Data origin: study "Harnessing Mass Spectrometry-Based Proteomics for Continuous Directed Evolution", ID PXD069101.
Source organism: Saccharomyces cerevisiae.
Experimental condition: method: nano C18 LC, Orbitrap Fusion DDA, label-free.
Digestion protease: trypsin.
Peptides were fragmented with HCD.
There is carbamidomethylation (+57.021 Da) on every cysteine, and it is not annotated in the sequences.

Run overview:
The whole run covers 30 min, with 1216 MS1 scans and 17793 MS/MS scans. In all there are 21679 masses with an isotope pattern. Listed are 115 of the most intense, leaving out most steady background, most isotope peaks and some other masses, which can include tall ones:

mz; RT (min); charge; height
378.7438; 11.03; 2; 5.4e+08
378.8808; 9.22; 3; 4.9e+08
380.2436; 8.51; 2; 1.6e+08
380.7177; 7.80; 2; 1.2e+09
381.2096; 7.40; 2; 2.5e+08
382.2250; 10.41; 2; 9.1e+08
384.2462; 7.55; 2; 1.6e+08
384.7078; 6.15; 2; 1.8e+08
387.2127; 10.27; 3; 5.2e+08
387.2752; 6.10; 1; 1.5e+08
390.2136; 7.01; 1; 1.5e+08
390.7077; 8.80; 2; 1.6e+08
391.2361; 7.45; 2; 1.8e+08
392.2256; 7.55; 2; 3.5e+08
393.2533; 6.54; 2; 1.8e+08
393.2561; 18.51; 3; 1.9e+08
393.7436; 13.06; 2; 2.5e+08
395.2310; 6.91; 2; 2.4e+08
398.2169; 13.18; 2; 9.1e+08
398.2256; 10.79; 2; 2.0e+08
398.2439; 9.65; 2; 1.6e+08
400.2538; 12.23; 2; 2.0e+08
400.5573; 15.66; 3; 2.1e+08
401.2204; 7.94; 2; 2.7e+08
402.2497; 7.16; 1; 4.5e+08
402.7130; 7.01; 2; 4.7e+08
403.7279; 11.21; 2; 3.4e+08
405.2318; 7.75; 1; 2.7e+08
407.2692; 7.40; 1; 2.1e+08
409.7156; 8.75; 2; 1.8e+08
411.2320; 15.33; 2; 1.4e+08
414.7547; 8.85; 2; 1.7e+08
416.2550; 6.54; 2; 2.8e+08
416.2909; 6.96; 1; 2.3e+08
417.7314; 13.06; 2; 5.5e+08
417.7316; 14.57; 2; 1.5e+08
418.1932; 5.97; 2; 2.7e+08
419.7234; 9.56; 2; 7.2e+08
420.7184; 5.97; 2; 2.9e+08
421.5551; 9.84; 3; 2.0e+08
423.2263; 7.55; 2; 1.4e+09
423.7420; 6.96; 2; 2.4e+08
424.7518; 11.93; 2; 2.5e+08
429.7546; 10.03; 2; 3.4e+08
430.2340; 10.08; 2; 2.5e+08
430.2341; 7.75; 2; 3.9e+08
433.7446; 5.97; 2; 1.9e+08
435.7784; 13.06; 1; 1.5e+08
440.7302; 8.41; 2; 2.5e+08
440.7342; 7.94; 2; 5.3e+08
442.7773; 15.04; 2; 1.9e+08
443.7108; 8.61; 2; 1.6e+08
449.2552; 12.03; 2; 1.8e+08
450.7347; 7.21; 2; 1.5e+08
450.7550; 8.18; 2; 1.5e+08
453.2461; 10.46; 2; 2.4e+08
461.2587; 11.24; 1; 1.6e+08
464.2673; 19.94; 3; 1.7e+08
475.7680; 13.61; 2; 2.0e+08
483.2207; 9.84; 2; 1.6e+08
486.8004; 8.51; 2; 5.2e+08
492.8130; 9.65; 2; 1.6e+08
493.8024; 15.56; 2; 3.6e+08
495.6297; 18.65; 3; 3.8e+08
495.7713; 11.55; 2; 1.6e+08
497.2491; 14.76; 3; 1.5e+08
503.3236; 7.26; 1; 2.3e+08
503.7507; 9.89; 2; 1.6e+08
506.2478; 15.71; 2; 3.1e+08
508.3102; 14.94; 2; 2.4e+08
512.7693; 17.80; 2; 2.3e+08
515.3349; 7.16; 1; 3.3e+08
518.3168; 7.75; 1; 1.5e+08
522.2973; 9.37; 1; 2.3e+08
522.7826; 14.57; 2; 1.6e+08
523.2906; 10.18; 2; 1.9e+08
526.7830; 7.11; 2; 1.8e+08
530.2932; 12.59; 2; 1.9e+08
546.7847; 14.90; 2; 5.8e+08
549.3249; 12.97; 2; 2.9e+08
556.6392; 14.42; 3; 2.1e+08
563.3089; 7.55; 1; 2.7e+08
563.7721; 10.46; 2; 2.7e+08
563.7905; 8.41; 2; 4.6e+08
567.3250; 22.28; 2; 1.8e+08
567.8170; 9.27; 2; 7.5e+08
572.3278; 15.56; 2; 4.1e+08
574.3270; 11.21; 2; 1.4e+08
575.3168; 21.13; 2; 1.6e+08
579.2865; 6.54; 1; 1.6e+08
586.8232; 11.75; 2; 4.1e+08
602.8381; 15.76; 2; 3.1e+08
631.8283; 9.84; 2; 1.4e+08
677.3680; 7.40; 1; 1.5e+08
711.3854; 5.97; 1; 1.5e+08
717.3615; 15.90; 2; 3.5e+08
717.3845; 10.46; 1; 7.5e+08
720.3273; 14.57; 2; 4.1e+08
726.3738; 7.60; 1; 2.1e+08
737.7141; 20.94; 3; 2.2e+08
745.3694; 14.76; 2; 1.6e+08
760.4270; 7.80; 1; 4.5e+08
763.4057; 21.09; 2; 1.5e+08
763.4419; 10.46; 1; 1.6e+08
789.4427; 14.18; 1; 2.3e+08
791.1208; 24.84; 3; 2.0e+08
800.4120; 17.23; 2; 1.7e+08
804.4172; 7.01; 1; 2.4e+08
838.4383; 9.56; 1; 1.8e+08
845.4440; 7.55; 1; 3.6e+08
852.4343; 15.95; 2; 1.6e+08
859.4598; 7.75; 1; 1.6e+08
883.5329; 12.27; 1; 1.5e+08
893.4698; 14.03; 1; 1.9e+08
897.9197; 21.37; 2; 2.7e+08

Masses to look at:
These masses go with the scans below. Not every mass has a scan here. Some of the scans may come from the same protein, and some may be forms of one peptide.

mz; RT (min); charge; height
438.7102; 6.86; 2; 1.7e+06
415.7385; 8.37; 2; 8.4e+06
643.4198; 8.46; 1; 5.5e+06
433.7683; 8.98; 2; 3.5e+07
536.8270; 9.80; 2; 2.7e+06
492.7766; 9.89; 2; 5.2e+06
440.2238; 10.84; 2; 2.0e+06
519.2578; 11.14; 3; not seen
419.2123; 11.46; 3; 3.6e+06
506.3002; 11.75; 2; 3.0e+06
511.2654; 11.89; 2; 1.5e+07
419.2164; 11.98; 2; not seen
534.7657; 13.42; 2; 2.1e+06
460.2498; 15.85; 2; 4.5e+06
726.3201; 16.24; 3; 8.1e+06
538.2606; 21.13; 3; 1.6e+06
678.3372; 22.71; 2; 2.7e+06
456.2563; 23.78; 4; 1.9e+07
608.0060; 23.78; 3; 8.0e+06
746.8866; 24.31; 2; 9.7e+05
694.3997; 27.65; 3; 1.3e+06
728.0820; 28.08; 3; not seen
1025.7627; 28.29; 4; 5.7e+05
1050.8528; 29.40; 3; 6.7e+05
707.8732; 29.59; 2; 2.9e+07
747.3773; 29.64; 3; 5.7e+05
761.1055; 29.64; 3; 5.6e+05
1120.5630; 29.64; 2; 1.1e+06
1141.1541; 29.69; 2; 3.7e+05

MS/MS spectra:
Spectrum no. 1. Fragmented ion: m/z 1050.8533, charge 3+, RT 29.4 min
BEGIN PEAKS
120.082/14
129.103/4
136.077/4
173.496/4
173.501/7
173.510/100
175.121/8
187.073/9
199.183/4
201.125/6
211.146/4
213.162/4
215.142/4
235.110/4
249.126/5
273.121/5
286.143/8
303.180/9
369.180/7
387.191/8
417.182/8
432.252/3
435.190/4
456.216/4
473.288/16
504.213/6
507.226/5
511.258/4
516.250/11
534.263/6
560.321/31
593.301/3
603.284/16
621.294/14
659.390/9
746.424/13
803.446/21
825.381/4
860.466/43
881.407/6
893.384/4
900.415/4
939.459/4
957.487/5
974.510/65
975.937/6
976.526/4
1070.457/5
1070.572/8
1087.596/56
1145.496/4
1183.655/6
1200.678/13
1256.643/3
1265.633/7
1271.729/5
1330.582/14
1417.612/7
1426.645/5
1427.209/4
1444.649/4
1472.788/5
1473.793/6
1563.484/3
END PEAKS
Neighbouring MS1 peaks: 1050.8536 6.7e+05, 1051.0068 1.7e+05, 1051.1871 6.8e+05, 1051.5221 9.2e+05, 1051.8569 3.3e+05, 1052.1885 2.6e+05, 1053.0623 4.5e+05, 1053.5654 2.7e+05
Peak annotations: {"175.12": "y1 +R", "303.18": "y2 +Q", "473.29": "y4 +GL", "560.32": "y5 +S", "659.39": "y6 +V", "746.42": "y7 +S", "803.45": "y8 +G", "860.47": "y9 +G", "974.51": "y10 +N", "1087.60": "y11 +L", "1200.68": "y12 +I", "1271.73": "y13 +A", "1472.79": "y15 +SN", "1265.63": "y25^2", "187.07": "b2 +GE", "286.14": "b3 +V", "387.19": "b4 +T", "534.26": "b5 +F", "621.29": "b6 +S", "881.41": "b8 +PY", "1444.65": "b14", "957.49": "y10-NH3", "1070.57": "y11-NH3", "1183.66": "y12-NH3", "369.18": "b4-H2O", "516.25": "b5-H2O", "603.28": "b6-H2O", "1426.65": "b14-H2O", "593.30": "a6", "201.13": "int(VT)", "235.11": "int(FS)", "249.13": "int(TF)", "273.12": "int(SNA)", "435.19": "int(SPYS)", "120.08": "imm. F", "136.08": "imm. Y", "1473.79": "y15 13C"}
Possible peptides:
1. GEVTFSPYSNSGAFSFSNAILNGGSVSGLQR, near certain, 99%
From: Secreted protein CSS1 (CSS1, P40442) (or a close relative)

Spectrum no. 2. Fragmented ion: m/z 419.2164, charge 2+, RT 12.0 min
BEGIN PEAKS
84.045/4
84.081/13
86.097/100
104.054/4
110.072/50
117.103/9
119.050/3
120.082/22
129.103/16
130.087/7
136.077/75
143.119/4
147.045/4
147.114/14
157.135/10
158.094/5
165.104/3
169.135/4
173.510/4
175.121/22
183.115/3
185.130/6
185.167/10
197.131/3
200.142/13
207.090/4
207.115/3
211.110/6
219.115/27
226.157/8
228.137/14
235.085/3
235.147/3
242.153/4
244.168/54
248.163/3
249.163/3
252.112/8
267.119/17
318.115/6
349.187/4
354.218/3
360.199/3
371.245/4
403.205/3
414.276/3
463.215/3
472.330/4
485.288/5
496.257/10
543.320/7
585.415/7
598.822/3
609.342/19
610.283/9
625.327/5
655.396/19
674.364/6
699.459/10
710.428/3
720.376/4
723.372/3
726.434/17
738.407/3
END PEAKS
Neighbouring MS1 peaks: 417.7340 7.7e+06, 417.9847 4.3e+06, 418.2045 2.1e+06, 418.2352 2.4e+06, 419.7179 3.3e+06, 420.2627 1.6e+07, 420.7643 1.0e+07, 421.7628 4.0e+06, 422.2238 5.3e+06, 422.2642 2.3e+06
Peak annotations: {"147.11": "y1 +K", "244.17": "y2 +P", "414.28": "y4 +GI", "543.32": "y5 +E", "674.36": "y6 +M", "129.10": "y1-H2O", "130.09": "y1-NH3", "226.16": "y2-H2O", "267.12": "a2", "318.12": "int(MEG)", "84.05": "imm. E-H2O", "84.08": "imm. K-NH3", "86.10": "imm. L/I", "104.05": "imm. M", "136.08": "imm. Y"}
Possible peptides:
1. YMEGIPK, near certain, 99%
From: Cyclin-dependent kinase 1 (CDC28, P00546)

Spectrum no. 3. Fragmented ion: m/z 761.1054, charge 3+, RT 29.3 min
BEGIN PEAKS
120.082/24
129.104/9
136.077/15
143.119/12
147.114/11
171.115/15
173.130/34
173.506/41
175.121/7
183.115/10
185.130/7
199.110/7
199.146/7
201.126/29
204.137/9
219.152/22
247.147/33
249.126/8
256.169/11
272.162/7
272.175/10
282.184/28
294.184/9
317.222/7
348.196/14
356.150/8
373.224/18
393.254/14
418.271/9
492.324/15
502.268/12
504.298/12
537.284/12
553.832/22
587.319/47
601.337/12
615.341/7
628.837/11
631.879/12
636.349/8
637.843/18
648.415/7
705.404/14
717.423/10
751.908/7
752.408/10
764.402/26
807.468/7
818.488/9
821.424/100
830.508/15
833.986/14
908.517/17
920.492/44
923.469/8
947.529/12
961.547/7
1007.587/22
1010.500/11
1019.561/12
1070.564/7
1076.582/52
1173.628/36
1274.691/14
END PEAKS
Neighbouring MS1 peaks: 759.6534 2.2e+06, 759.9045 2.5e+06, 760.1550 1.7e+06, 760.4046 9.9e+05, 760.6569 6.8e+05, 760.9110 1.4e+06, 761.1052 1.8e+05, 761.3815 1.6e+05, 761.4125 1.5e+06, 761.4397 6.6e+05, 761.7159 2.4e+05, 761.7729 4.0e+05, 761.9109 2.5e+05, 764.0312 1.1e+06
Peak annotations: {"175.12": "y1 +R", "272.18": "y2 +P", "373.22": "y3 +T", "502.27": "y4 +E", "601.34": "y5 +V", "764.40": "y6 +Y", "821.42": "y7 +G", "920.49": "y8 +V", "1019.56": "y9 +V", "1076.58": "y10 +G", "833.99": "y16^2", "201.13": "b2 +VT", "615.34": "b6", "908.52": "b9 +PPV", "1007.59": "b10 +V", "183.12": "b2-H2O", "282.18": "b3-H2O", "173.13": "a2", "171.12": "int(TP-CO)", "199.11": "int(TP)", "199.15": "int(VV)", "256.17": "int(VVG)", "294.18": "int(PPV)", "393.25": "int(PPVV)", "492.32": "int(PPVVV)", "136.08": "imm. Y"}
Possible peptides:
1. VTVVDTPPVVVVGVVGYVETPR, near certain, 99%
From: Large ribosomal subunit protein uL3 (RPL3, P14126)

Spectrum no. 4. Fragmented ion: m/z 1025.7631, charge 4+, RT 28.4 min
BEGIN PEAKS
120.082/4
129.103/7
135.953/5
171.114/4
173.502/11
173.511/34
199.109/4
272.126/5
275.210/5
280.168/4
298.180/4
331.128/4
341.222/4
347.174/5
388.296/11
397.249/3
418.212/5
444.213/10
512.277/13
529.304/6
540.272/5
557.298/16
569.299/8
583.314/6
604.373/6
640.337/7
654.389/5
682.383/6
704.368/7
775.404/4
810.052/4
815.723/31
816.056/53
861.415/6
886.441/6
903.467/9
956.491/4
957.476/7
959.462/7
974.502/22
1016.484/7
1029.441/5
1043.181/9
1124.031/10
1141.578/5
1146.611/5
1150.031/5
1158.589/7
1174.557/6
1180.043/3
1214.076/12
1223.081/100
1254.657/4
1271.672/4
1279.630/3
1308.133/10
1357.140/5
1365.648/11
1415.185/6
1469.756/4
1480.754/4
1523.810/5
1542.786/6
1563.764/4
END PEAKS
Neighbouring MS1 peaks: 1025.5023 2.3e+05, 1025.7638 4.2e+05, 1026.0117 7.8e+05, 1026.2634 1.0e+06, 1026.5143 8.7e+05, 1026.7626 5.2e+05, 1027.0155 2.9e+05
Peak annotations: {"275.21": "y2 +KK", "388.30": "y3 +L", "604.37": "y5 +TD", "1146.61": "y10", "1469.76": "y12 +HW", "959.46": "y16^2", "1016.48": "y17^2 +N", "1124.03": "y19^2 +SQ", "1174.56": "y20^2 +T", "1223.08": "y21^2 +P", "815.72": "y21^3", "1279.63": "y22^2 +L", "1308.13": "y23^2 +G", "1365.65": "y24^2 +D", "1415.19": "y25^2 +V", "1563.76": "y28^2 +PSI", "444.21": "b4", "557.30": "b5 +I", "704.37": "b6 +F", "775.40": "b7 +A", "903.47": "b8 +Q", "974.50": "b9 +A", "1158.59": "b11 +PS", "1271.67": "b12 +I", "1542.79": "b15 +VDG", "129.10": "y1-H2O", "1214.08": "y21-H2O^2", "1357.14": "y24-NH3^2", "540.27": "b5-NH3", "886.44": "b8-NH3", "956.49": "b9-H2O", "957.48": "b9-NH3", "1254.66": "b12-NH3", "529.30": "a5", "171.11": "int(GL)", "199.11": "int(PT)", "272.13": "int(VDG)", "280.17": "int(PSI-H2O)", "298.18": "int(PSI)", "331.13": "int(SEN)", "347.17": "int(FAQ)", "397.25": "int(PSIV)", "418.21": "int(FAQA)", "512.28": "int(PSIVD)", "569.30": "int(PSIVDG)", "120.08": "imm. F", "816.06": "y21^3 13C"}
Possible peptides:
1. LSENIFAQAPSIVDGLPTSQNGFEDHWNAEEVTDLKK, near certain, 99%
From: Adenosylmethionine-8-amino-7-oxononanoate aminotransferase (BIO3, P50277)

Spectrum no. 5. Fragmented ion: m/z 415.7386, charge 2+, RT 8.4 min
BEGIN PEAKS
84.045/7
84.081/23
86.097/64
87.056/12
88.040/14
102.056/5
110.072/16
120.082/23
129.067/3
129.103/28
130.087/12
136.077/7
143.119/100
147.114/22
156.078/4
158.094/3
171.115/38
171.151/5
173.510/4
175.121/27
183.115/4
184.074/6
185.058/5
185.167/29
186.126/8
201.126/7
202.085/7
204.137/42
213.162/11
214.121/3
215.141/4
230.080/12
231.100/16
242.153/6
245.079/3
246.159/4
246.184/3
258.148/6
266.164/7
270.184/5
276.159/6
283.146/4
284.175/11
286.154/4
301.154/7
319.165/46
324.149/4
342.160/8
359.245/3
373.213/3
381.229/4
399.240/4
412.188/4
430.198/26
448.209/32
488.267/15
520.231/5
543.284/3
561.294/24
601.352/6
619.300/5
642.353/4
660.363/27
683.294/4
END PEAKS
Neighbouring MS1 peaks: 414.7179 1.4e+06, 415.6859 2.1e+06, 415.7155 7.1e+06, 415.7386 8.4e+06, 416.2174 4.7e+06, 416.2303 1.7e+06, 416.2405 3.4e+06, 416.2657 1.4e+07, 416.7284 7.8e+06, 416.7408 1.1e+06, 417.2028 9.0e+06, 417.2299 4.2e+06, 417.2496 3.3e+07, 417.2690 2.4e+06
Peak annotations: {"147.11": "y1 +K", "204.14": "y2 +G", "319.17": "y3 +D", "448.21": "y4 +E", "561.29": "y5 +I", "660.36": "y6 +V", "171.12": "b2 +AV", "270.18": "b3 +V", "129.10": "y1-H2O", "130.09": "y1-NH3", "186.13": "y2-H2O", "301.15": "y3-H2O", "430.20": "y4-H2O", "543.28": "y5-H2O", "642.35": "y6-H2O", "143.12": "a2", "185.17": "int(VI-CO)", "213.16": "int(VI)", "245.08": "int(ED)", "84.05": "imm. E-H2O", "84.08": "imm. K-NH3", "86.10": "imm. L/I", "88.04": "imm. D", "102.06": "imm. E"}
Possible peptides:
1. AVVIEDGK, near certain, 99%
From: Uncharacterized protein YCR102C (YCR102C, P25608) (or a close relative)

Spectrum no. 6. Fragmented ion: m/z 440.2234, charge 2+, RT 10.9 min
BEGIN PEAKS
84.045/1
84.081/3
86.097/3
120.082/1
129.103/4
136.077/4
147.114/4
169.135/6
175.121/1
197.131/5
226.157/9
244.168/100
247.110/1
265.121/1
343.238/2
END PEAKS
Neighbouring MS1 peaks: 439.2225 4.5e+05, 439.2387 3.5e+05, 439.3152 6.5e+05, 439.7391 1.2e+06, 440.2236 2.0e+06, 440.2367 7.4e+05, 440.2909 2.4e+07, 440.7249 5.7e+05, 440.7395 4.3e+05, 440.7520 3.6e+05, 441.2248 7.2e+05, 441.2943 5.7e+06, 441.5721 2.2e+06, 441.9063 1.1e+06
Peak annotations: {"175.12": "y1 +R", "84.05": "imm. Q-NH3", "86.10": "imm. L/I", "120.08": "imm. F"}
Possible peptides:
1. QNSDFLR, toss-up, 60%
From: Aromatic amino acid aminotransferase 2 (ARO9, P38840), if the peptide is right

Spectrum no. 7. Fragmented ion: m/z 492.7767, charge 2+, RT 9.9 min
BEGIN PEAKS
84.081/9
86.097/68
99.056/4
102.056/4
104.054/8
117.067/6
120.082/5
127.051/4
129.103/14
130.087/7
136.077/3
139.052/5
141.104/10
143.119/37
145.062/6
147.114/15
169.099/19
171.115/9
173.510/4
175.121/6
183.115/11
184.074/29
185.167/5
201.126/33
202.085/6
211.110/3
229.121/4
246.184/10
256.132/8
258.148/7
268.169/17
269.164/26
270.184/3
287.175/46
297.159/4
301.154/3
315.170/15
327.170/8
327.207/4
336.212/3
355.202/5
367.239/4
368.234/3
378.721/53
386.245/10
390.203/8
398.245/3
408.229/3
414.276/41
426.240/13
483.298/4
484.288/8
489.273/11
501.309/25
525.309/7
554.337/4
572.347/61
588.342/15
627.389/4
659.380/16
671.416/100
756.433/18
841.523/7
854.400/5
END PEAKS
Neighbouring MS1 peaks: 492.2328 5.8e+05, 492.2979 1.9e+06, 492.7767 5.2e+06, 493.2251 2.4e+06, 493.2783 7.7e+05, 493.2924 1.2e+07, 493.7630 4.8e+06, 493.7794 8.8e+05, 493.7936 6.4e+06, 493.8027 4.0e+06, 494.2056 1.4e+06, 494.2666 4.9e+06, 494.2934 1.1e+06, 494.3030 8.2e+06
Peak annotations: {"147.11": "y1 +K", "390.20": "y3 +NE", "489.27": "y4 +V", "588.34": "y5 +V", "659.38": "y6 +A", "756.43": "y7 +P", "378.72": "y7^2", "229.12": "b2 +EV", "129.10": "y1-H2O", "130.09": "y1-NH3", "258.15": "y2-H2O", "211.11": "b2-H2O", "102.06": "a1", "201.13": "a2", "268.17": "int(VPA)", "270.18": "int(AVV)", "367.24": "int(VPAV)", "84.08": "imm. K-NH3"}
Possible peptides:
1. EVPAVVNEK, near certain, 99%
From: Vesicle-associated membrane protein-associated protein SCS2 (SCS2, P40075)

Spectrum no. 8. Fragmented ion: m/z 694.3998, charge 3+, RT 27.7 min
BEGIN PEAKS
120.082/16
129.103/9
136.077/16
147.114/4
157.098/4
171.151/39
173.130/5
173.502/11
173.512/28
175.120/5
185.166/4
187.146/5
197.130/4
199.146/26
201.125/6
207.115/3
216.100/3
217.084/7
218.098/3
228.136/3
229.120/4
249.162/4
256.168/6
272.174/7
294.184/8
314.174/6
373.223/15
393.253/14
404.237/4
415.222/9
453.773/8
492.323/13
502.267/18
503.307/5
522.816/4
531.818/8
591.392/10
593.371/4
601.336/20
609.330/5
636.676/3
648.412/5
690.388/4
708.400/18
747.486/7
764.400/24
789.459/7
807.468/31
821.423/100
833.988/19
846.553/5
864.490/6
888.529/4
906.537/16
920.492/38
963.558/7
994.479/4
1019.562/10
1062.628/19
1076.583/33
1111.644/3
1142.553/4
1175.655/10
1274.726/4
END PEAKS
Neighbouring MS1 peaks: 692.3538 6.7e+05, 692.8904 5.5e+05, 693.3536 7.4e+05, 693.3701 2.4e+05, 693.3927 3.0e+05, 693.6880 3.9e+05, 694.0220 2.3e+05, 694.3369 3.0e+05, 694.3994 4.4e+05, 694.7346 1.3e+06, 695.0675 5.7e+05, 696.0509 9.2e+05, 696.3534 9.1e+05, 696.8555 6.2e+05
Compared with scan 3, this peptide measures about 200.12 Da lighter. The peaks in common include scan 3's y4, y5, y6, y7, y8, y9, y10 and y16^2. Moved by the same mass: scan 3's b6 to 415.22 (b4 here), b9 to 708.40 (b7 here), b10 to 807.47 (b8 here).
Peak annotations: {"175.12": "y1 +R", "272.17": "y2 +P", "373.22": "y3 +T", "502.27": "y4 +E", "601.34": "y5 +V", "764.40": "y6 +Y", "821.42": "y7 +G", "920.49": "y8 +V", "1019.56": "y9 +V", "1076.58": "y10 +G", "1175.66": "y11 +V", "1274.73": "y12 +V", "833.99": "y16^2", "199.15": "b2 +VV", "314.17": "b3 +D", "415.22": "b4 +T", "609.33": "b6 +PP", "708.40": "b7 +V", "807.47": "b8 +V", "906.54": "b9 +V", "1062.63": "b11 +VG", "690.39": "b7-H2O", "789.46": "b8-H2O", "888.53": "b9-H2O", "171.15": "a2", "129.10": "int(VG-CO)", "157.10": "int(VG)", "197.13": "int(PV)", "201.13": "int(VE-CO)", "217.08": "int(DT)", "229.12": "int(VE)", "256.17": "int(VVG)", "294.18": "int(PPV)", "393.25": "int(PPVV)", "492.32": "int(PPVVV)", "591.39": "int(PPVVVV)", "136.08": "imm. Y"}
Possible peptides:
1. VVDTPPVVVVGVVGYVETPR, near certain, 99%
From: Large ribosomal subunit protein uL3 (RPL3, P14126)

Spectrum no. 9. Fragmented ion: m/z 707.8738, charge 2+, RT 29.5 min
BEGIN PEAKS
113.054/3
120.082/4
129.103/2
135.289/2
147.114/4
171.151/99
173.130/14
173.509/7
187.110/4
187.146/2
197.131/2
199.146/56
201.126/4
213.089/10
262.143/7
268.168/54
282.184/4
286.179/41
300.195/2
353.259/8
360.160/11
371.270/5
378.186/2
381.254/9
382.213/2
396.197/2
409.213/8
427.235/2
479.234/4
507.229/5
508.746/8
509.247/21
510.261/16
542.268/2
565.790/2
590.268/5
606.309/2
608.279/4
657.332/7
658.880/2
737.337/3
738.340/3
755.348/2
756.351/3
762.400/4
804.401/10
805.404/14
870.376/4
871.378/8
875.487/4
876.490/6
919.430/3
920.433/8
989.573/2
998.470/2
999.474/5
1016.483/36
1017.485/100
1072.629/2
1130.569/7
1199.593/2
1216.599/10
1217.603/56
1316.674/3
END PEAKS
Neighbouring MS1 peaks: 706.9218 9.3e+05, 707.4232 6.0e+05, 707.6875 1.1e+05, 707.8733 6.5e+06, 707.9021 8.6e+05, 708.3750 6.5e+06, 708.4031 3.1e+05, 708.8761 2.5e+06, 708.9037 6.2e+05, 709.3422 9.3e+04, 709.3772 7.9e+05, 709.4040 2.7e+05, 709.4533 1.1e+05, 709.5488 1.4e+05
Peak annotations: {"147.11": "y1 +K", "262.14": "y2 +D", "409.21": "y3 +F", "510.26": "y4 +T", "657.33": "y5 +F", "804.40": "y6 +F", "919.43": "y7 +D", "1016.48": "y8 +P", "508.75": "y8^2", "1216.60": "y10 +SL", "199.15": "b2 +VV", "286.18": "b3 +S", "129.10": "y1-H2O", "998.47": "y8-H2O", "268.17": "b3-H2O", "381.25": "b4-H2O", "171.15": "a2", "173.13": "int(SL-CO)", "187.11": "int(VS)", "201.13": "int(SL)", "213.09": "int(PD)", "282.18": "int(VSL-H2O)", "300.20": "int(VSL)", "360.16": "int(PDF)", "378.19": "int(FFT-H2O)", "396.20": "int(FFT)", "507.23": "int(PDFF)", "608.28": "int(PDFFT)", "755.35": "int(PDFFTF)", "120.08": "imm. F"}
Possible peptides:
1. VVSLPDFFTFDK, near certain, 99%
From: Transketolase 1 (TKL1, P23254)

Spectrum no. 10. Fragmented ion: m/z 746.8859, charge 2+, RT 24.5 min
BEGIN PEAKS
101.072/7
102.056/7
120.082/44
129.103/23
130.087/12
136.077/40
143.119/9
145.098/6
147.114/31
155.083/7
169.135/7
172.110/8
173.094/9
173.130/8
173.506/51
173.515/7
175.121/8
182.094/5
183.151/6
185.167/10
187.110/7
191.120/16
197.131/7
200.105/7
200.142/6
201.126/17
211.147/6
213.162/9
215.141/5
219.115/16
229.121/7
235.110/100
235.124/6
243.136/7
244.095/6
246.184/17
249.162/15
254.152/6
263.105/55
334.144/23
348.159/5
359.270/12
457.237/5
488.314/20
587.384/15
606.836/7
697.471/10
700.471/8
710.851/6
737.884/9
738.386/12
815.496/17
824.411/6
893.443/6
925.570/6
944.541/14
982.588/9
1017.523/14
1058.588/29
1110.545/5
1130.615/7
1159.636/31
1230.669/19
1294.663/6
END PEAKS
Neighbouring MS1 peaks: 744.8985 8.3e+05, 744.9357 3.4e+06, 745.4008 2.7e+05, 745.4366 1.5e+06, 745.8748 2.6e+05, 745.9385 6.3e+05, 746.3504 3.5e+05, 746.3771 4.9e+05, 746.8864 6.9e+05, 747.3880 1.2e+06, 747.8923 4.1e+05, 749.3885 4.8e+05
Peak annotations: {"147.11": "y1 +K", "1017.52": "y9", "1130.62": "y10 +I", "200.11": "b2 +QA", "129.10": "y1-H2O", "130.09": "y1-NH3", "182.09": "b2-H2O", "101.07": "a1", "172.11": "a2", "737.88": "prec-H2O^2", "102.06": "imm. E", "136.08": "imm. Y", "738.39": "prec-H2O^2 13C"}
Possible peptides:
1. QAYIDDDVLEALK, long shot, 35%
From: E3 ubiquitin-protein ligase UBR1 (UBR1, P19812), if the peptide is right

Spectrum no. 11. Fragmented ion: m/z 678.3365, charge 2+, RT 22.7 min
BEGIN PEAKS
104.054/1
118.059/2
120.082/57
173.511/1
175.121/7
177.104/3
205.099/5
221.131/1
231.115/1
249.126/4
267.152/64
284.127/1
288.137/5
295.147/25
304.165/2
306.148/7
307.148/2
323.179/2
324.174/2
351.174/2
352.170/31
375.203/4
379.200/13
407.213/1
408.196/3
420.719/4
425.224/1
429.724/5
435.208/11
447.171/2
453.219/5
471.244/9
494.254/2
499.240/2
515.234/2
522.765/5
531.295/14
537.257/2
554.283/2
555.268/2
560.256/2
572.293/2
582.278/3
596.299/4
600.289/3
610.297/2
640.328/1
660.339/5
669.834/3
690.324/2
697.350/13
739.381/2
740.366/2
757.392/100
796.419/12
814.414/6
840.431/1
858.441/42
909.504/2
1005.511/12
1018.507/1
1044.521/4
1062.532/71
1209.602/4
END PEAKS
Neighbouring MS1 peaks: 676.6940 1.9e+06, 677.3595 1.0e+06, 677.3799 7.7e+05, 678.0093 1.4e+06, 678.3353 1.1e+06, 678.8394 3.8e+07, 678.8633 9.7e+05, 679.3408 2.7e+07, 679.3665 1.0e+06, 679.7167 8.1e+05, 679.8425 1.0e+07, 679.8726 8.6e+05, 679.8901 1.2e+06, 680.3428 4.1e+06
Peak annotations: {"175.12": "y1 +R", "640.33": "y5", "697.35": "y6 +G", "796.42": "y7 +V", "909.50": "y8 +L", "447.17": "b4", "560.26": "b5 +L", "104.05": "imm. M", "120.08": "imm. F"}
Possible peptides:
1. MSNNLVGGFFNR, toss-up, 50%
From: Elongation factor 1-gamma 2 (TEF4, P36008) (or a close relative), if the peptide is right

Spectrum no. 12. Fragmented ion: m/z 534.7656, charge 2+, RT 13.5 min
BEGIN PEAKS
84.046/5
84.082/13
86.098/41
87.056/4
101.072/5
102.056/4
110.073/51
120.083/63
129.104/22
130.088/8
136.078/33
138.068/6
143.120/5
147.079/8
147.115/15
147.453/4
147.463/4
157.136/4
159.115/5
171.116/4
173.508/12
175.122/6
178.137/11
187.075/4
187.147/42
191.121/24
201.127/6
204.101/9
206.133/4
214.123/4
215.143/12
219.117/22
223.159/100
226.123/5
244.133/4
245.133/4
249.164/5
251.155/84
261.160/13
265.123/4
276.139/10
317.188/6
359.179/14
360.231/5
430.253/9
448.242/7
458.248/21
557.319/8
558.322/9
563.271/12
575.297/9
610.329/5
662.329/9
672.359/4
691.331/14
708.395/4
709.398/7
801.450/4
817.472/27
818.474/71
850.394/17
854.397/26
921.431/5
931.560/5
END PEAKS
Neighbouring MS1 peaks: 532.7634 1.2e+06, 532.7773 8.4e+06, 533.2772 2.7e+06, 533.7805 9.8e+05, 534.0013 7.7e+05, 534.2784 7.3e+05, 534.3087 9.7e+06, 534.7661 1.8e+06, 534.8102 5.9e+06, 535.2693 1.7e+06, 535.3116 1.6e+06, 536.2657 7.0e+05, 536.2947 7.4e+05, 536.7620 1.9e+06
Peak annotations: {"175.12": "y1 +R", "448.24": "y4 +MAA", "563.27": "y5 +D", "691.33": "y6 +Q", "854.40": "y7 +Y", "215.14": "b2 +TL", "187.15": "a2", "84.05": "imm. Q-NH3", "86.10": "imm. L/I", "101.07": "imm. Q", "136.08": "imm. Y"}
Possible peptides:
1. TLYQDMAAR, very likely, 90%
From: Large ribosomal subunit protein eL20A (RPL20A, P0CX23)

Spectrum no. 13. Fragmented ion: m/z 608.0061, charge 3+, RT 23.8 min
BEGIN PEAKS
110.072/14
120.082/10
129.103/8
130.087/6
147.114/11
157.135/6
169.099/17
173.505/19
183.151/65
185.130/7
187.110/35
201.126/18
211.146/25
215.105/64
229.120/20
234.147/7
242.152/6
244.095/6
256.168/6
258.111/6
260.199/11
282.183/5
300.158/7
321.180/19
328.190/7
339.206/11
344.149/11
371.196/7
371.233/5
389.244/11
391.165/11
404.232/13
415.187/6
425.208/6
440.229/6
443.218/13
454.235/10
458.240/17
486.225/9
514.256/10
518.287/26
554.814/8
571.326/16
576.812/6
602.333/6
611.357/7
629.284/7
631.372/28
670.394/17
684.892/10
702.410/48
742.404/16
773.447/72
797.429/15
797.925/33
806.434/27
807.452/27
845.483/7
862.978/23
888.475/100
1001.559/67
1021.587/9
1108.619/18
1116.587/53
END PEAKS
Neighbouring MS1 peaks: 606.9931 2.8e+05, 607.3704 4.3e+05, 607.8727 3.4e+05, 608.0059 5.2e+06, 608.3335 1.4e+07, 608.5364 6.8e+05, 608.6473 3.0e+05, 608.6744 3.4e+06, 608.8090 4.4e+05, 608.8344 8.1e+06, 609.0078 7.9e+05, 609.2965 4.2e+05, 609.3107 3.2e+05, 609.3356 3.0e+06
Peak annotations: {"147.11": "y1 +K", "234.15": "y2 +S", "321.18": "y3 +S", "458.24": "y4 +H", "571.33": "y5 +I", "670.39": "y6 +V", "807.45": "y7 +H", "404.23": "y7^2", "1021.59": "y9 +TL", "1108.62": "y10 +S", "554.81": "y10^2", "611.36": "y11^2 +L", "684.89": "y12^2 +F", "742.40": "y13^2 +D", "806.43": "y14^2 +Q", "862.98": "y15^2 +L", "211.15": "b2 +PL", "339.21": "b3 +Q", "454.24": "b4 +D", "576.81": "b10^2", "129.10": "y1-H2O", "130.09": "y1-NH3", "440.23": "y4-H2O", "797.43": "y14-H2O^2", "797.93": "y14-NH3^2", "183.15": "a2", "602.33": "prec-NH3^3", "391.17": "int(QDF)", "110.07": "imm. H", "120.08": "imm. F"}
Possible peptides:
1. PLQDFLSTLHVIHSSK, very likely, 90%
From: Alpha-ketoglutarate-dependent sulfonate dioxygenase (JLP1, Q12358)
Probable second peptide in the scan: VDLDAAIEELK (2+, m/z 608.33): b2 215.11, y2 260.20, b3 328.19, y3 389.24, b4 443.22, b5 514.26, y4 518.29, y5 631.37, y6 702.41, y7 773.45, y8 888.48, y9 1001.56, y10 1116.59

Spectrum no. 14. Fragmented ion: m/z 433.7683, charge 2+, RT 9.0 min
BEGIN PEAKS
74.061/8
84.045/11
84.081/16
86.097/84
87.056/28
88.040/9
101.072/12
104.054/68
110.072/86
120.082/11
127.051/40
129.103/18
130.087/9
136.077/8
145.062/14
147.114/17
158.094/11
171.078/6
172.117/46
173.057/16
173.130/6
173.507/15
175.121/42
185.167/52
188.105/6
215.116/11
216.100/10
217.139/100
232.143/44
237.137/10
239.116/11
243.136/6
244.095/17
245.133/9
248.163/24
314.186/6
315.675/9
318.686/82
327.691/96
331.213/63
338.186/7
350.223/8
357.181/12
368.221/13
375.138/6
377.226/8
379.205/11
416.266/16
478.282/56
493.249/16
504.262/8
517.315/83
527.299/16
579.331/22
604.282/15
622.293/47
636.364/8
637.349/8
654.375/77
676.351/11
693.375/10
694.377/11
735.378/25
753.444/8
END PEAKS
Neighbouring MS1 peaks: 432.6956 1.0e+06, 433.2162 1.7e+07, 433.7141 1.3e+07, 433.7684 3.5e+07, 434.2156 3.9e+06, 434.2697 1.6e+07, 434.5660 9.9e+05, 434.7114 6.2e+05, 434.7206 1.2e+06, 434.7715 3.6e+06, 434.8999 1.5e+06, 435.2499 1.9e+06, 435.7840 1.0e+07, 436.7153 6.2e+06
Peak annotations: {"175.12": "y1 +R", "416.27": "y3 +QI", "517.32": "y4 +T", "654.38": "y5 +H", "327.69": "y5^2", "753.44": "y6 +V", "377.23": "y6^2", "350.22": "b3 +LVH", "579.33": "b5 +TQ", "158.09": "y1-NH3", "636.36": "y5-H2O", "637.35": "y5-NH3", "318.69": "y5-H2O^2", "368.22": "y6-H2O^2", "185.17": "a2", "237.14": "int(VH)", "239.12": "int(HT)", "338.19": "int(VHT)", "74.06": "imm. T", "84.05": "imm. Q-NH3", "86.10": "imm. L/I", "101.07": "imm. Q", "110.07": "imm. H"}
Possible peptides:
1. LVHTQIR, near certain, 99%
From: Large ribosomal subunit protein uL3 (RPL3, P14126)

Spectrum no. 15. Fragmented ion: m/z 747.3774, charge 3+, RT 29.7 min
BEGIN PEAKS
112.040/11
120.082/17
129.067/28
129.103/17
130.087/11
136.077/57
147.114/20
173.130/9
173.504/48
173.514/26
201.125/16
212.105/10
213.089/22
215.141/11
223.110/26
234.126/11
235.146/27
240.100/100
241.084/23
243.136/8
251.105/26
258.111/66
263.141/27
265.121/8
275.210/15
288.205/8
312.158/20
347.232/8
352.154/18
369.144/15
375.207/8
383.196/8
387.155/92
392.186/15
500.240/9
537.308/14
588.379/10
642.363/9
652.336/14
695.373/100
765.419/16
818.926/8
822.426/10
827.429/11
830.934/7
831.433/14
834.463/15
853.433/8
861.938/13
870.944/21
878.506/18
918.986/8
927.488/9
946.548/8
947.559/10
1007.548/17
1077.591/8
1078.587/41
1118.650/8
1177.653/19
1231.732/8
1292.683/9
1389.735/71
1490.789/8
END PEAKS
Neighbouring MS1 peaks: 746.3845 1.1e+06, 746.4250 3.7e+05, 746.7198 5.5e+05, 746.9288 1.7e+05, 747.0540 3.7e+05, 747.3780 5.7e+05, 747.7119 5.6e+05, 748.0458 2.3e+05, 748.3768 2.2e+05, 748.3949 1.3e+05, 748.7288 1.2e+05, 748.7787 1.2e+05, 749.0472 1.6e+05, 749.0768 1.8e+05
Peak annotations: {"147.11": "y1 +K", "275.21": "y2 +K", "537.31": "y4 +FD", "652.34": "y5 +D", "765.42": "y6 +L", "878.51": "y7 +L", "1007.55": "y8 +E", "1078.59": "y9 +A", "1177.65": "y10 +V", "1292.68": "y11 +D", "1389.74": "y12 +P", "695.37": "y12^2", "1490.79": "y13 +T", "827.43": "y14^2 +Y", "870.94": "y15^2 +S", "927.49": "y16^2 +I", "258.11": "b2 +[Acetyl]-SQ", "387.16": "b3 +E", "500.24": "b4 +I", "129.10": "y1-H2O", "130.09": "y1-NH3", "861.94": "y15-H2O^2", "240.10": "b2-H2O", "241.08": "b2-NH3", "369.14": "b3-H2O", "173.13": "int(IS-CO)", "201.13": "int(IS)", "213.09": "int(PD)", "215.14": "int(EI-CO)", "223.11": "int(SY-CO)", "243.14": "int(EI)", "251.11": "int(SY)", "265.12": "int(YT)", "312.16": "int(PDV)", "352.15": "int(SYT)", "383.20": "int(PDVA)", "120.08": "imm. F", "136.08": "imm. Y"}
Possible peptides:
1. [Acetyl]-SQEISYTPDVAELLDFDKK, near certain, 99%
From: Adenosylmethionine-8-amino-7-oxononanoate aminotransferase (BIO3, P50277)
Probable second peptide in the scan: YVEVSPGVNDTMENLLQSIK (3+, m/z 746.05): b2 263.14, y3 347.23, b3 392.19, y5 588.38, b8 831.43

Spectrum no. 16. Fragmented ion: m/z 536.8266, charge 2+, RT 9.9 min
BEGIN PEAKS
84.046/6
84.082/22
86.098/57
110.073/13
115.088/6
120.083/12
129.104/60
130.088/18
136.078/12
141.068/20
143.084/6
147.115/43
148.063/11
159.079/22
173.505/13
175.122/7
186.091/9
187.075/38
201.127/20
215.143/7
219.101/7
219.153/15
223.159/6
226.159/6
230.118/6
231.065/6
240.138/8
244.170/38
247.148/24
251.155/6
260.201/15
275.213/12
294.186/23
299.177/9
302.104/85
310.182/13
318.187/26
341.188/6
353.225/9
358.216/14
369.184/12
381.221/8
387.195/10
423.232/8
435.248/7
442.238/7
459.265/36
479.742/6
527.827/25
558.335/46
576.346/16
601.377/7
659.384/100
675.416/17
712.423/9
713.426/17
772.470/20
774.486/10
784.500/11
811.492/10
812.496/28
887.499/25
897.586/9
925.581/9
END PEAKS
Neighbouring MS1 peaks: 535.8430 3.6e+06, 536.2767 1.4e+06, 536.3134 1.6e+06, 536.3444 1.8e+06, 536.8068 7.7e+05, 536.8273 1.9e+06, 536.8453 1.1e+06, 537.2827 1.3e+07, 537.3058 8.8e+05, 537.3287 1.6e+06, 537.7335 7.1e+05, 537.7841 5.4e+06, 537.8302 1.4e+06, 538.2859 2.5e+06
Peak annotations: {"147.12": "y1 +K", "275.21": "y2 +K", "576.35": "y5 +SVD", "675.42": "y6 +V", "774.49": "y7 +V", "186.09": "b2 +QG", "299.18": "b3 +L", "129.10": "y1-H2O", "130.09": "y1-NH3", "558.34": "y5-H2O", "381.22": "b4-NH3", "527.83": "prec-H2O^2", "84.05": "imm. Q-NH3", "84.08": "imm. K-NH3", "86.10": "imm. L/I"}
Possible peptides:
1. QGLVVSVDKK, near certain, 99%
From: Multiprotein-bridging factor 1 (MBF1, O14467)

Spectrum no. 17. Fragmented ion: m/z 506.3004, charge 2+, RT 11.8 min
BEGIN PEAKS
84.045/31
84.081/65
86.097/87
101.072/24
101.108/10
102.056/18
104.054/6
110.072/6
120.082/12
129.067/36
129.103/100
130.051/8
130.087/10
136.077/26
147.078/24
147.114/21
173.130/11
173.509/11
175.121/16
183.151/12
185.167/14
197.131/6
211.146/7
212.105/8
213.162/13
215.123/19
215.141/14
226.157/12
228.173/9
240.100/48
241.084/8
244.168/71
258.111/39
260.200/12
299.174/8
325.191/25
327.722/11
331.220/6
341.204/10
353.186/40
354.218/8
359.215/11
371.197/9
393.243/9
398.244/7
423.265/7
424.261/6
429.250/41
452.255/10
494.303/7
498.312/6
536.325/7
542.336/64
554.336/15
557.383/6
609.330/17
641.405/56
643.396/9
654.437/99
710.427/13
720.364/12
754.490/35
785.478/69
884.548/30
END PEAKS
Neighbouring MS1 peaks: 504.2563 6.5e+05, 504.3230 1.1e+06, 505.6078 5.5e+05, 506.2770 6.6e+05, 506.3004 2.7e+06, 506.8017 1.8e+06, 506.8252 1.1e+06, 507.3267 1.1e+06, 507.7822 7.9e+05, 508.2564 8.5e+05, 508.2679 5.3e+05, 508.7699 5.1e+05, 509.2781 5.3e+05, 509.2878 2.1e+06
Peak annotations: {"147.11": "y1 +K", "244.17": "y2 +P", "429.25": "y4 +GQ", "542.34": "y5 +L", "641.41": "y6 +V", "754.49": "y7 +I", "258.11": "b2 +EQ", "371.20": "b3 +I", "129.10": "y1-H2O", "130.09": "y1-NH3", "226.16": "y2-H2O", "354.22": "y3-H2O", "240.10": "b2-H2O", "241.08": "b2-NH3", "353.19": "b3-H2O", "452.26": "b4-H2O", "102.06": "a1", "299.17": "int(LGQ)", "398.24": "int(VLGQ)", "84.05": "imm. E-H2O", "84.08": "imm. K-NH3", "86.10": "imm. L/I", "101.07": "imm. Q", "101.11": "imm. K"}
Possible peptides:
1. EQIVLGQPK, near certain, 99%
From: Serine palmitoyltransferase 2 (LCB2, P40970)

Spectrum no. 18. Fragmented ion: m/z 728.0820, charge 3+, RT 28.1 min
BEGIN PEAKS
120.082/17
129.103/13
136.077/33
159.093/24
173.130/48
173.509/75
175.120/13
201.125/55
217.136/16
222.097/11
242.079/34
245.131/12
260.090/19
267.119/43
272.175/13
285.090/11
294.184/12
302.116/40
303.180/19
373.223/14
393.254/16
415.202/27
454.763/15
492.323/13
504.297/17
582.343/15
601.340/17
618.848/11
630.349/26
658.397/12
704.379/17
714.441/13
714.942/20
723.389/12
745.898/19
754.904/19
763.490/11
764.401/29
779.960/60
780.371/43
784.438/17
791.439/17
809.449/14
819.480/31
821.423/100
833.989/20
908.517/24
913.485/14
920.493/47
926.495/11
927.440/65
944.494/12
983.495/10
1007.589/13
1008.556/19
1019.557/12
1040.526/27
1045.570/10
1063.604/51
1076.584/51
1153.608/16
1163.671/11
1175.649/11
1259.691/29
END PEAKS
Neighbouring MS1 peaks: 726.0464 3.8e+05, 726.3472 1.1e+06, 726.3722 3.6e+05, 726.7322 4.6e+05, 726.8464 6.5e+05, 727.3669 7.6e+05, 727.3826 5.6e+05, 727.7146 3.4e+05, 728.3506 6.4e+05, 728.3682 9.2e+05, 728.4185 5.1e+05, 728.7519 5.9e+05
Compared with scan 3, this peptide measures about 99.07 Da lighter. Shared peaks include that scan's y3, y5, y6, y7, y8, y9, y10 and y16^2. Moved by the same mass: that scan's b9 to 809.45 (b8 here), b10 to 908.52 (b9 here).
Peak annotations: {"175.12": "y1 +R", "272.18": "y2 +P", "373.22": "y3 +T", "601.34": "y5 +VE", "764.40": "y6 +Y", "821.42": "y7 +G", "920.49": "y8 +V", "1019.56": "y9 +V", "1076.58": "y10 +G", "1175.65": "y11 +V", "833.99": "y16^2", "201.13": "b2 +TV", "809.45": "b8", "908.52": "b9 +V", "1007.59": "b10 +V", "1163.67": "b12 +VG", "791.44": "b8-H2O", "173.13": "a2", "294.18": "int(PPV)", "393.25": "int(PPVV)", "492.32": "int(PPVVV)", "136.08": "imm. Y"}
Possible peptides:
1. TVVDTPPVVVVGVVGYVETPR, near certain, 99%
From: Large ribosomal subunit protein uL3 (RPL3, P14126)

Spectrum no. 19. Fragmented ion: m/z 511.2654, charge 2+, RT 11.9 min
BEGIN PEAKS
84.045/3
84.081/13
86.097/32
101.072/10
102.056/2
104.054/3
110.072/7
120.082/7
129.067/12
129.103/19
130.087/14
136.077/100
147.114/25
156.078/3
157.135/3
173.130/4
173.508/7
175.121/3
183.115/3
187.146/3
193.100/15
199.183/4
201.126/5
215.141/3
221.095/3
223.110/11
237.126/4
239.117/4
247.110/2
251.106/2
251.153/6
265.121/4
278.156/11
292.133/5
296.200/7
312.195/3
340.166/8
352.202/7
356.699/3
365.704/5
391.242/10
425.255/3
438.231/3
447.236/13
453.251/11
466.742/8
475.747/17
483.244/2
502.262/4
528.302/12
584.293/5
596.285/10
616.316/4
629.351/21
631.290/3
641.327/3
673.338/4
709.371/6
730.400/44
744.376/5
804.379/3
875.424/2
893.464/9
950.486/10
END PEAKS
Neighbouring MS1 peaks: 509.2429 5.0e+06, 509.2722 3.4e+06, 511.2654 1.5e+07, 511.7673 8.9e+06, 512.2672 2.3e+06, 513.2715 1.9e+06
Peak annotations: {"147.11": "y1 +K", "278.16": "y2 +M", "391.24": "y3 +L", "528.30": "y4 +H", "629.35": "y5 +T", "730.40": "y6 +T", "365.70": "y6^2", "893.46": "y7 +Y", "447.24": "y7^2", "950.49": "y8 +G", "475.75": "y8^2", "129.07": "b2 +AG", "292.13": "b3 +Y", "631.29": "b6 +TTH", "744.38": "b7 +L", "875.42": "b8 +M", "129.10": "y1-H2O", "130.09": "y1-NH3", "356.70": "y6-H2O^2", "438.23": "y7-H2O^2", "466.74": "y8-H2O^2", "101.07": "a2", "502.26": "prec-H2O^2", "193.10": "int(GY-CO)", "221.10": "int(GY)", "237.13": "int(YT-CO)", "239.12": "int(TH)", "247.11": "int(YT-H2O)", "251.15": "int(HL)", "265.12": "int(YT)", "340.17": "int(TTH)", "352.20": "int(THL)", "453.25": "int(TTHL)", "483.24": "int(THLM)", "84.08": "imm. K-NH3", "86.10": "imm. L/I", "104.05": "imm. M", "110.07": "imm. H", "136.08": "imm. Y"}
Possible peptides:
1. AGYTTHLMK, near certain, 99%
From: Small ribosomal subunit protein eS17B (RPS17B, P14127) (or a close relative)

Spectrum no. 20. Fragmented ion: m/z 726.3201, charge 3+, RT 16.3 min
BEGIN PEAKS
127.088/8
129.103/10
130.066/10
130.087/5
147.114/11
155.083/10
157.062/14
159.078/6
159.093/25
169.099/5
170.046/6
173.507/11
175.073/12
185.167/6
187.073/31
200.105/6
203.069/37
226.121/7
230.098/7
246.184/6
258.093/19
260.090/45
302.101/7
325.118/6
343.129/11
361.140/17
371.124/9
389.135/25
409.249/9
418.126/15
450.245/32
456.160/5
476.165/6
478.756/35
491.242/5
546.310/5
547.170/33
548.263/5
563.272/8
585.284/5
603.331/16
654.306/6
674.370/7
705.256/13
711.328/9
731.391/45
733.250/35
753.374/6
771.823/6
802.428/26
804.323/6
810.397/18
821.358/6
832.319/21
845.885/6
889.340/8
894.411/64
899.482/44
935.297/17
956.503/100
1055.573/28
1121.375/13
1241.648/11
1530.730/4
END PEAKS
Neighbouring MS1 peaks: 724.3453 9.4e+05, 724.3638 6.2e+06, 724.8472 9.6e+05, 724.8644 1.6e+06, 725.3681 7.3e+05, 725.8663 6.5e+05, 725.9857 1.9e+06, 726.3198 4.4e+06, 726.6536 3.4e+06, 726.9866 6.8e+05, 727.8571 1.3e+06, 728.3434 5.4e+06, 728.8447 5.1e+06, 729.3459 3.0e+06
Peak annotations: none made
Possible peptides: unidentified

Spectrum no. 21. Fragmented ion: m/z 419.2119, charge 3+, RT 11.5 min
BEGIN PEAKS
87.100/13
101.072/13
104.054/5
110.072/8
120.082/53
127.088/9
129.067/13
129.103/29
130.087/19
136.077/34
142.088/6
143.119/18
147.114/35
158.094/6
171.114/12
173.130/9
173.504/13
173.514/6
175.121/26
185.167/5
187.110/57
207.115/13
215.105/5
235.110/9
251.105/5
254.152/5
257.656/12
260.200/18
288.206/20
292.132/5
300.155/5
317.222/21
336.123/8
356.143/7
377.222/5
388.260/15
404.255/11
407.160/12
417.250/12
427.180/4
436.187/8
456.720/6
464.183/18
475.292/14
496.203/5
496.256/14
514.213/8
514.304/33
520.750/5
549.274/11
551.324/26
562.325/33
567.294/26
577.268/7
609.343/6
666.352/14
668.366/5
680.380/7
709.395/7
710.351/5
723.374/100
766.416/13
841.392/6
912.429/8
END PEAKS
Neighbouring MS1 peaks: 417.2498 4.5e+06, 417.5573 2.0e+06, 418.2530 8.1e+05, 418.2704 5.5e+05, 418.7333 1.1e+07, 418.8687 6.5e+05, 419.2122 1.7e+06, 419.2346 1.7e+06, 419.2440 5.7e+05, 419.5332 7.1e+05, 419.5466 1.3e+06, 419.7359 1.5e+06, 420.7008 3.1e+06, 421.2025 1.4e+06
Peak annotations: {"175.12": "y1 +R", "288.21": "y2 +L", "417.25": "y3 +E", "514.30": "y4 +P", "257.66": "y4^2", "356.14": "b3 +MSH", "427.18": "b4 +A", "514.21": "b5 +S", "158.09": "y1-NH3", "496.20": "b5-H2O", "104.05": "imm. M", "110.07": "imm. H"}
Possible peptides:
1. MSHASIDPELR, near certain, 99%
From: Cystathionine beta-lyase (STR3, P53101)

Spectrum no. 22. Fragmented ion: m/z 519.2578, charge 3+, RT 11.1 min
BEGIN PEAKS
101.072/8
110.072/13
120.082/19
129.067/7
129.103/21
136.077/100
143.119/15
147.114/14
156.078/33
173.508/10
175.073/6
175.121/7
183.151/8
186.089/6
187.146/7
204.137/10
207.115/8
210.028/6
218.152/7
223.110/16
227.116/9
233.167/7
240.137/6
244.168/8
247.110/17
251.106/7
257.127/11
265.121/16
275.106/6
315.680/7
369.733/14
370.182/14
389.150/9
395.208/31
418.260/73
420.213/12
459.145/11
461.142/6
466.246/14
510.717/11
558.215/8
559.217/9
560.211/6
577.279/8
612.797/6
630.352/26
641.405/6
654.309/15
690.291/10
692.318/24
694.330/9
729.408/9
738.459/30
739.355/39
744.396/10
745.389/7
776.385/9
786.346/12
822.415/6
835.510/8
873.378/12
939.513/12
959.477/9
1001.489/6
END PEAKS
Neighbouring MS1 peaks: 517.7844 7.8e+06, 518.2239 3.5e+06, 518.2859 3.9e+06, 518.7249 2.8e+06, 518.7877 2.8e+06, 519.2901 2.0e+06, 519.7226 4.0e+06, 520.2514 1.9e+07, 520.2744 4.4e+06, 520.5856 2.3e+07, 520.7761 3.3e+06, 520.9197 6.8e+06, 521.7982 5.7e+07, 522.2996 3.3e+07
Peak annotations: {"156.08": "y1 +H", "227.12": "y2 +A", "395.21": "y4 +PA", "466.25": "y5 +A", "654.31": "y7 +GM", "186.09": "b2 +AN", "692.32": "b8", "959.48": "b11 +PLG", "110.07": "imm. H"}
Possible peptides:
1. ANSGHPGAPLGMAPAAH, near certain, 99%
From: Transketolase 1 (TKL1, P23254)

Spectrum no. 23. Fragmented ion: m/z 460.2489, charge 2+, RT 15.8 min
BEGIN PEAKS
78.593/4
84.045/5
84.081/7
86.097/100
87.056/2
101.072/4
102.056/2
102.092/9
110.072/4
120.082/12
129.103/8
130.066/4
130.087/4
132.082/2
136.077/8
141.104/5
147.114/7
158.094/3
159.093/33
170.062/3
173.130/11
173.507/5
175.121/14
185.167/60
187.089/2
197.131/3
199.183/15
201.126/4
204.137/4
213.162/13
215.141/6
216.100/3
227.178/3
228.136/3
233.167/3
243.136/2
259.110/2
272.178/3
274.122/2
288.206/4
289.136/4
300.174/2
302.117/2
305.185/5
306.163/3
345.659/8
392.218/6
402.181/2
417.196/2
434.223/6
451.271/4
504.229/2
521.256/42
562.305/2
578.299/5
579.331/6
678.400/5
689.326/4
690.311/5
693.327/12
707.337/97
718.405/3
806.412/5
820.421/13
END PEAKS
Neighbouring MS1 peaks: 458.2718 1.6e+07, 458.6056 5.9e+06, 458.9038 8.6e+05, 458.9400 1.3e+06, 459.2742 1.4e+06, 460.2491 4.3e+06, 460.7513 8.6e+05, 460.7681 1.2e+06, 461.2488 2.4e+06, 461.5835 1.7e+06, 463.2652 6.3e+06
Peak annotations: {"175.12": "y1 +R", "306.16": "y2 +M", "434.22": "y3 +Q", "521.26": "y4 +S", "707.34": "y5 +W", "820.42": "y6 +L", "213.16": "b2 +VL", "158.09": "y1-NH3", "289.14": "y2-NH3", "417.20": "y3-NH3", "504.23": "y4-NH3", "689.33": "y5-H2O", "690.31": "y5-NH3", "345.66": "y5-NH3^2", "185.17": "a2", "216.10": "int(SQ)", "272.18": "int(LW-CO)", "274.12": "int(WS)", "300.17": "int(LW)", "402.18": "int(WSQ)", "84.05": "imm. Q-NH3", "86.10": "imm. L/I", "101.07": "imm. Q", "159.09": "imm. W"}
Possible peptides:
1. VLWSQMR, near certain, 99%
From: Transketolase 1 (TKL1, P23254)

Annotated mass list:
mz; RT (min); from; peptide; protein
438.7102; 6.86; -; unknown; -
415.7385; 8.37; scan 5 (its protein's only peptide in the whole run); AVVIEDGK; YCR102C (or a close relative) (rests on one peptide)
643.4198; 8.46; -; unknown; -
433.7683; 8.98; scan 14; LVHTQIR; RPL3
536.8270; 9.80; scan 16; QGLVVSVDKK; MBF1
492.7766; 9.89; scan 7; EVPAVVNEK; SCS2
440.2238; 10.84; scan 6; QNSDFLR (uncertain); ARO9, if the peptide is right
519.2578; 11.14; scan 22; ANSGHPGAPLGMAPAAH; TKL1
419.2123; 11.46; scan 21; MSHASIDPELR; STR3
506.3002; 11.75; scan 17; EQIVLGQPK; LCB2
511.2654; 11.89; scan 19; AGYTTHLMK; RPS17B (or a close relative)
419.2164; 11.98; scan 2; YMEGIPK; CDC28
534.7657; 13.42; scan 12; TLYQDMAAR; RPL20A
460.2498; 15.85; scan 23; VLWSQMR; TKL1
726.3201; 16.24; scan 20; unknown; -
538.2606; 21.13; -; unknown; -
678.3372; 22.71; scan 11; MSNNLVGGFFNR (uncertain); TEF4 (or a close relative), if the peptide is right
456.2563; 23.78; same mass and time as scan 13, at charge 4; PLQDFLSTLHVIHSSK; JLP1
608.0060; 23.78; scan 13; PLQDFLSTLHVIHSSK; JLP1
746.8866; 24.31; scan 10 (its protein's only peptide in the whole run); QAYIDDDVLEALK (only a guess); UBR1, if the peptide is right (rests on one peptide)
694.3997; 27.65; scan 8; VVDTPPVVVVGVVGYVETPR; RPL3
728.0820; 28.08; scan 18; TVVDTPPVVVVGVVGYVETPR; RPL3
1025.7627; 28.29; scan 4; LSENIFAQAPSIVDGLPTSQNGFEDHWNAEEVTDLKK; BIO3
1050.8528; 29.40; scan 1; GEVTFSPYSNSGAFSFSNAILNGGSVSGLQR; CSS1 (or a close relative)
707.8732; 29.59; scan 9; VVSLPDFFTFDK; TKL1
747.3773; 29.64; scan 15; [Acetyl]-SQEISYTPDVAELLDFDKK; BIO3
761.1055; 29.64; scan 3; VTVVDTPPVVVVGVVGYVETPR; RPL3
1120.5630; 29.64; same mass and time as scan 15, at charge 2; [Acetyl]-SQEISYTPDVAELLDFDKK; BIO3
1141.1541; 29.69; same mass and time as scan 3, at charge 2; VTVVDTPPVVVVGVVGYVETPR; RPL3

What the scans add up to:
- Scans 3, 8, 14 and 18: 4 peptides of Large ribosomal subunit protein uL3 (RPL3, P14126). These scans cover residues 76-97 and 161-167 of its 387 residues.
- Scans 4 and 15: 2 peptides of Adenosylmethionine-8-amino-7-oxononanoate aminotransferase (BIO3, P50277). These scans cover residues 2-20 and 185-221 of its 480 residues.
- Scans 9, 22 and 23: 3 peptides of Transketolase 1 (TKL1, P23254). These scans cover residues 26-49 and 585-596 of its 680 residues.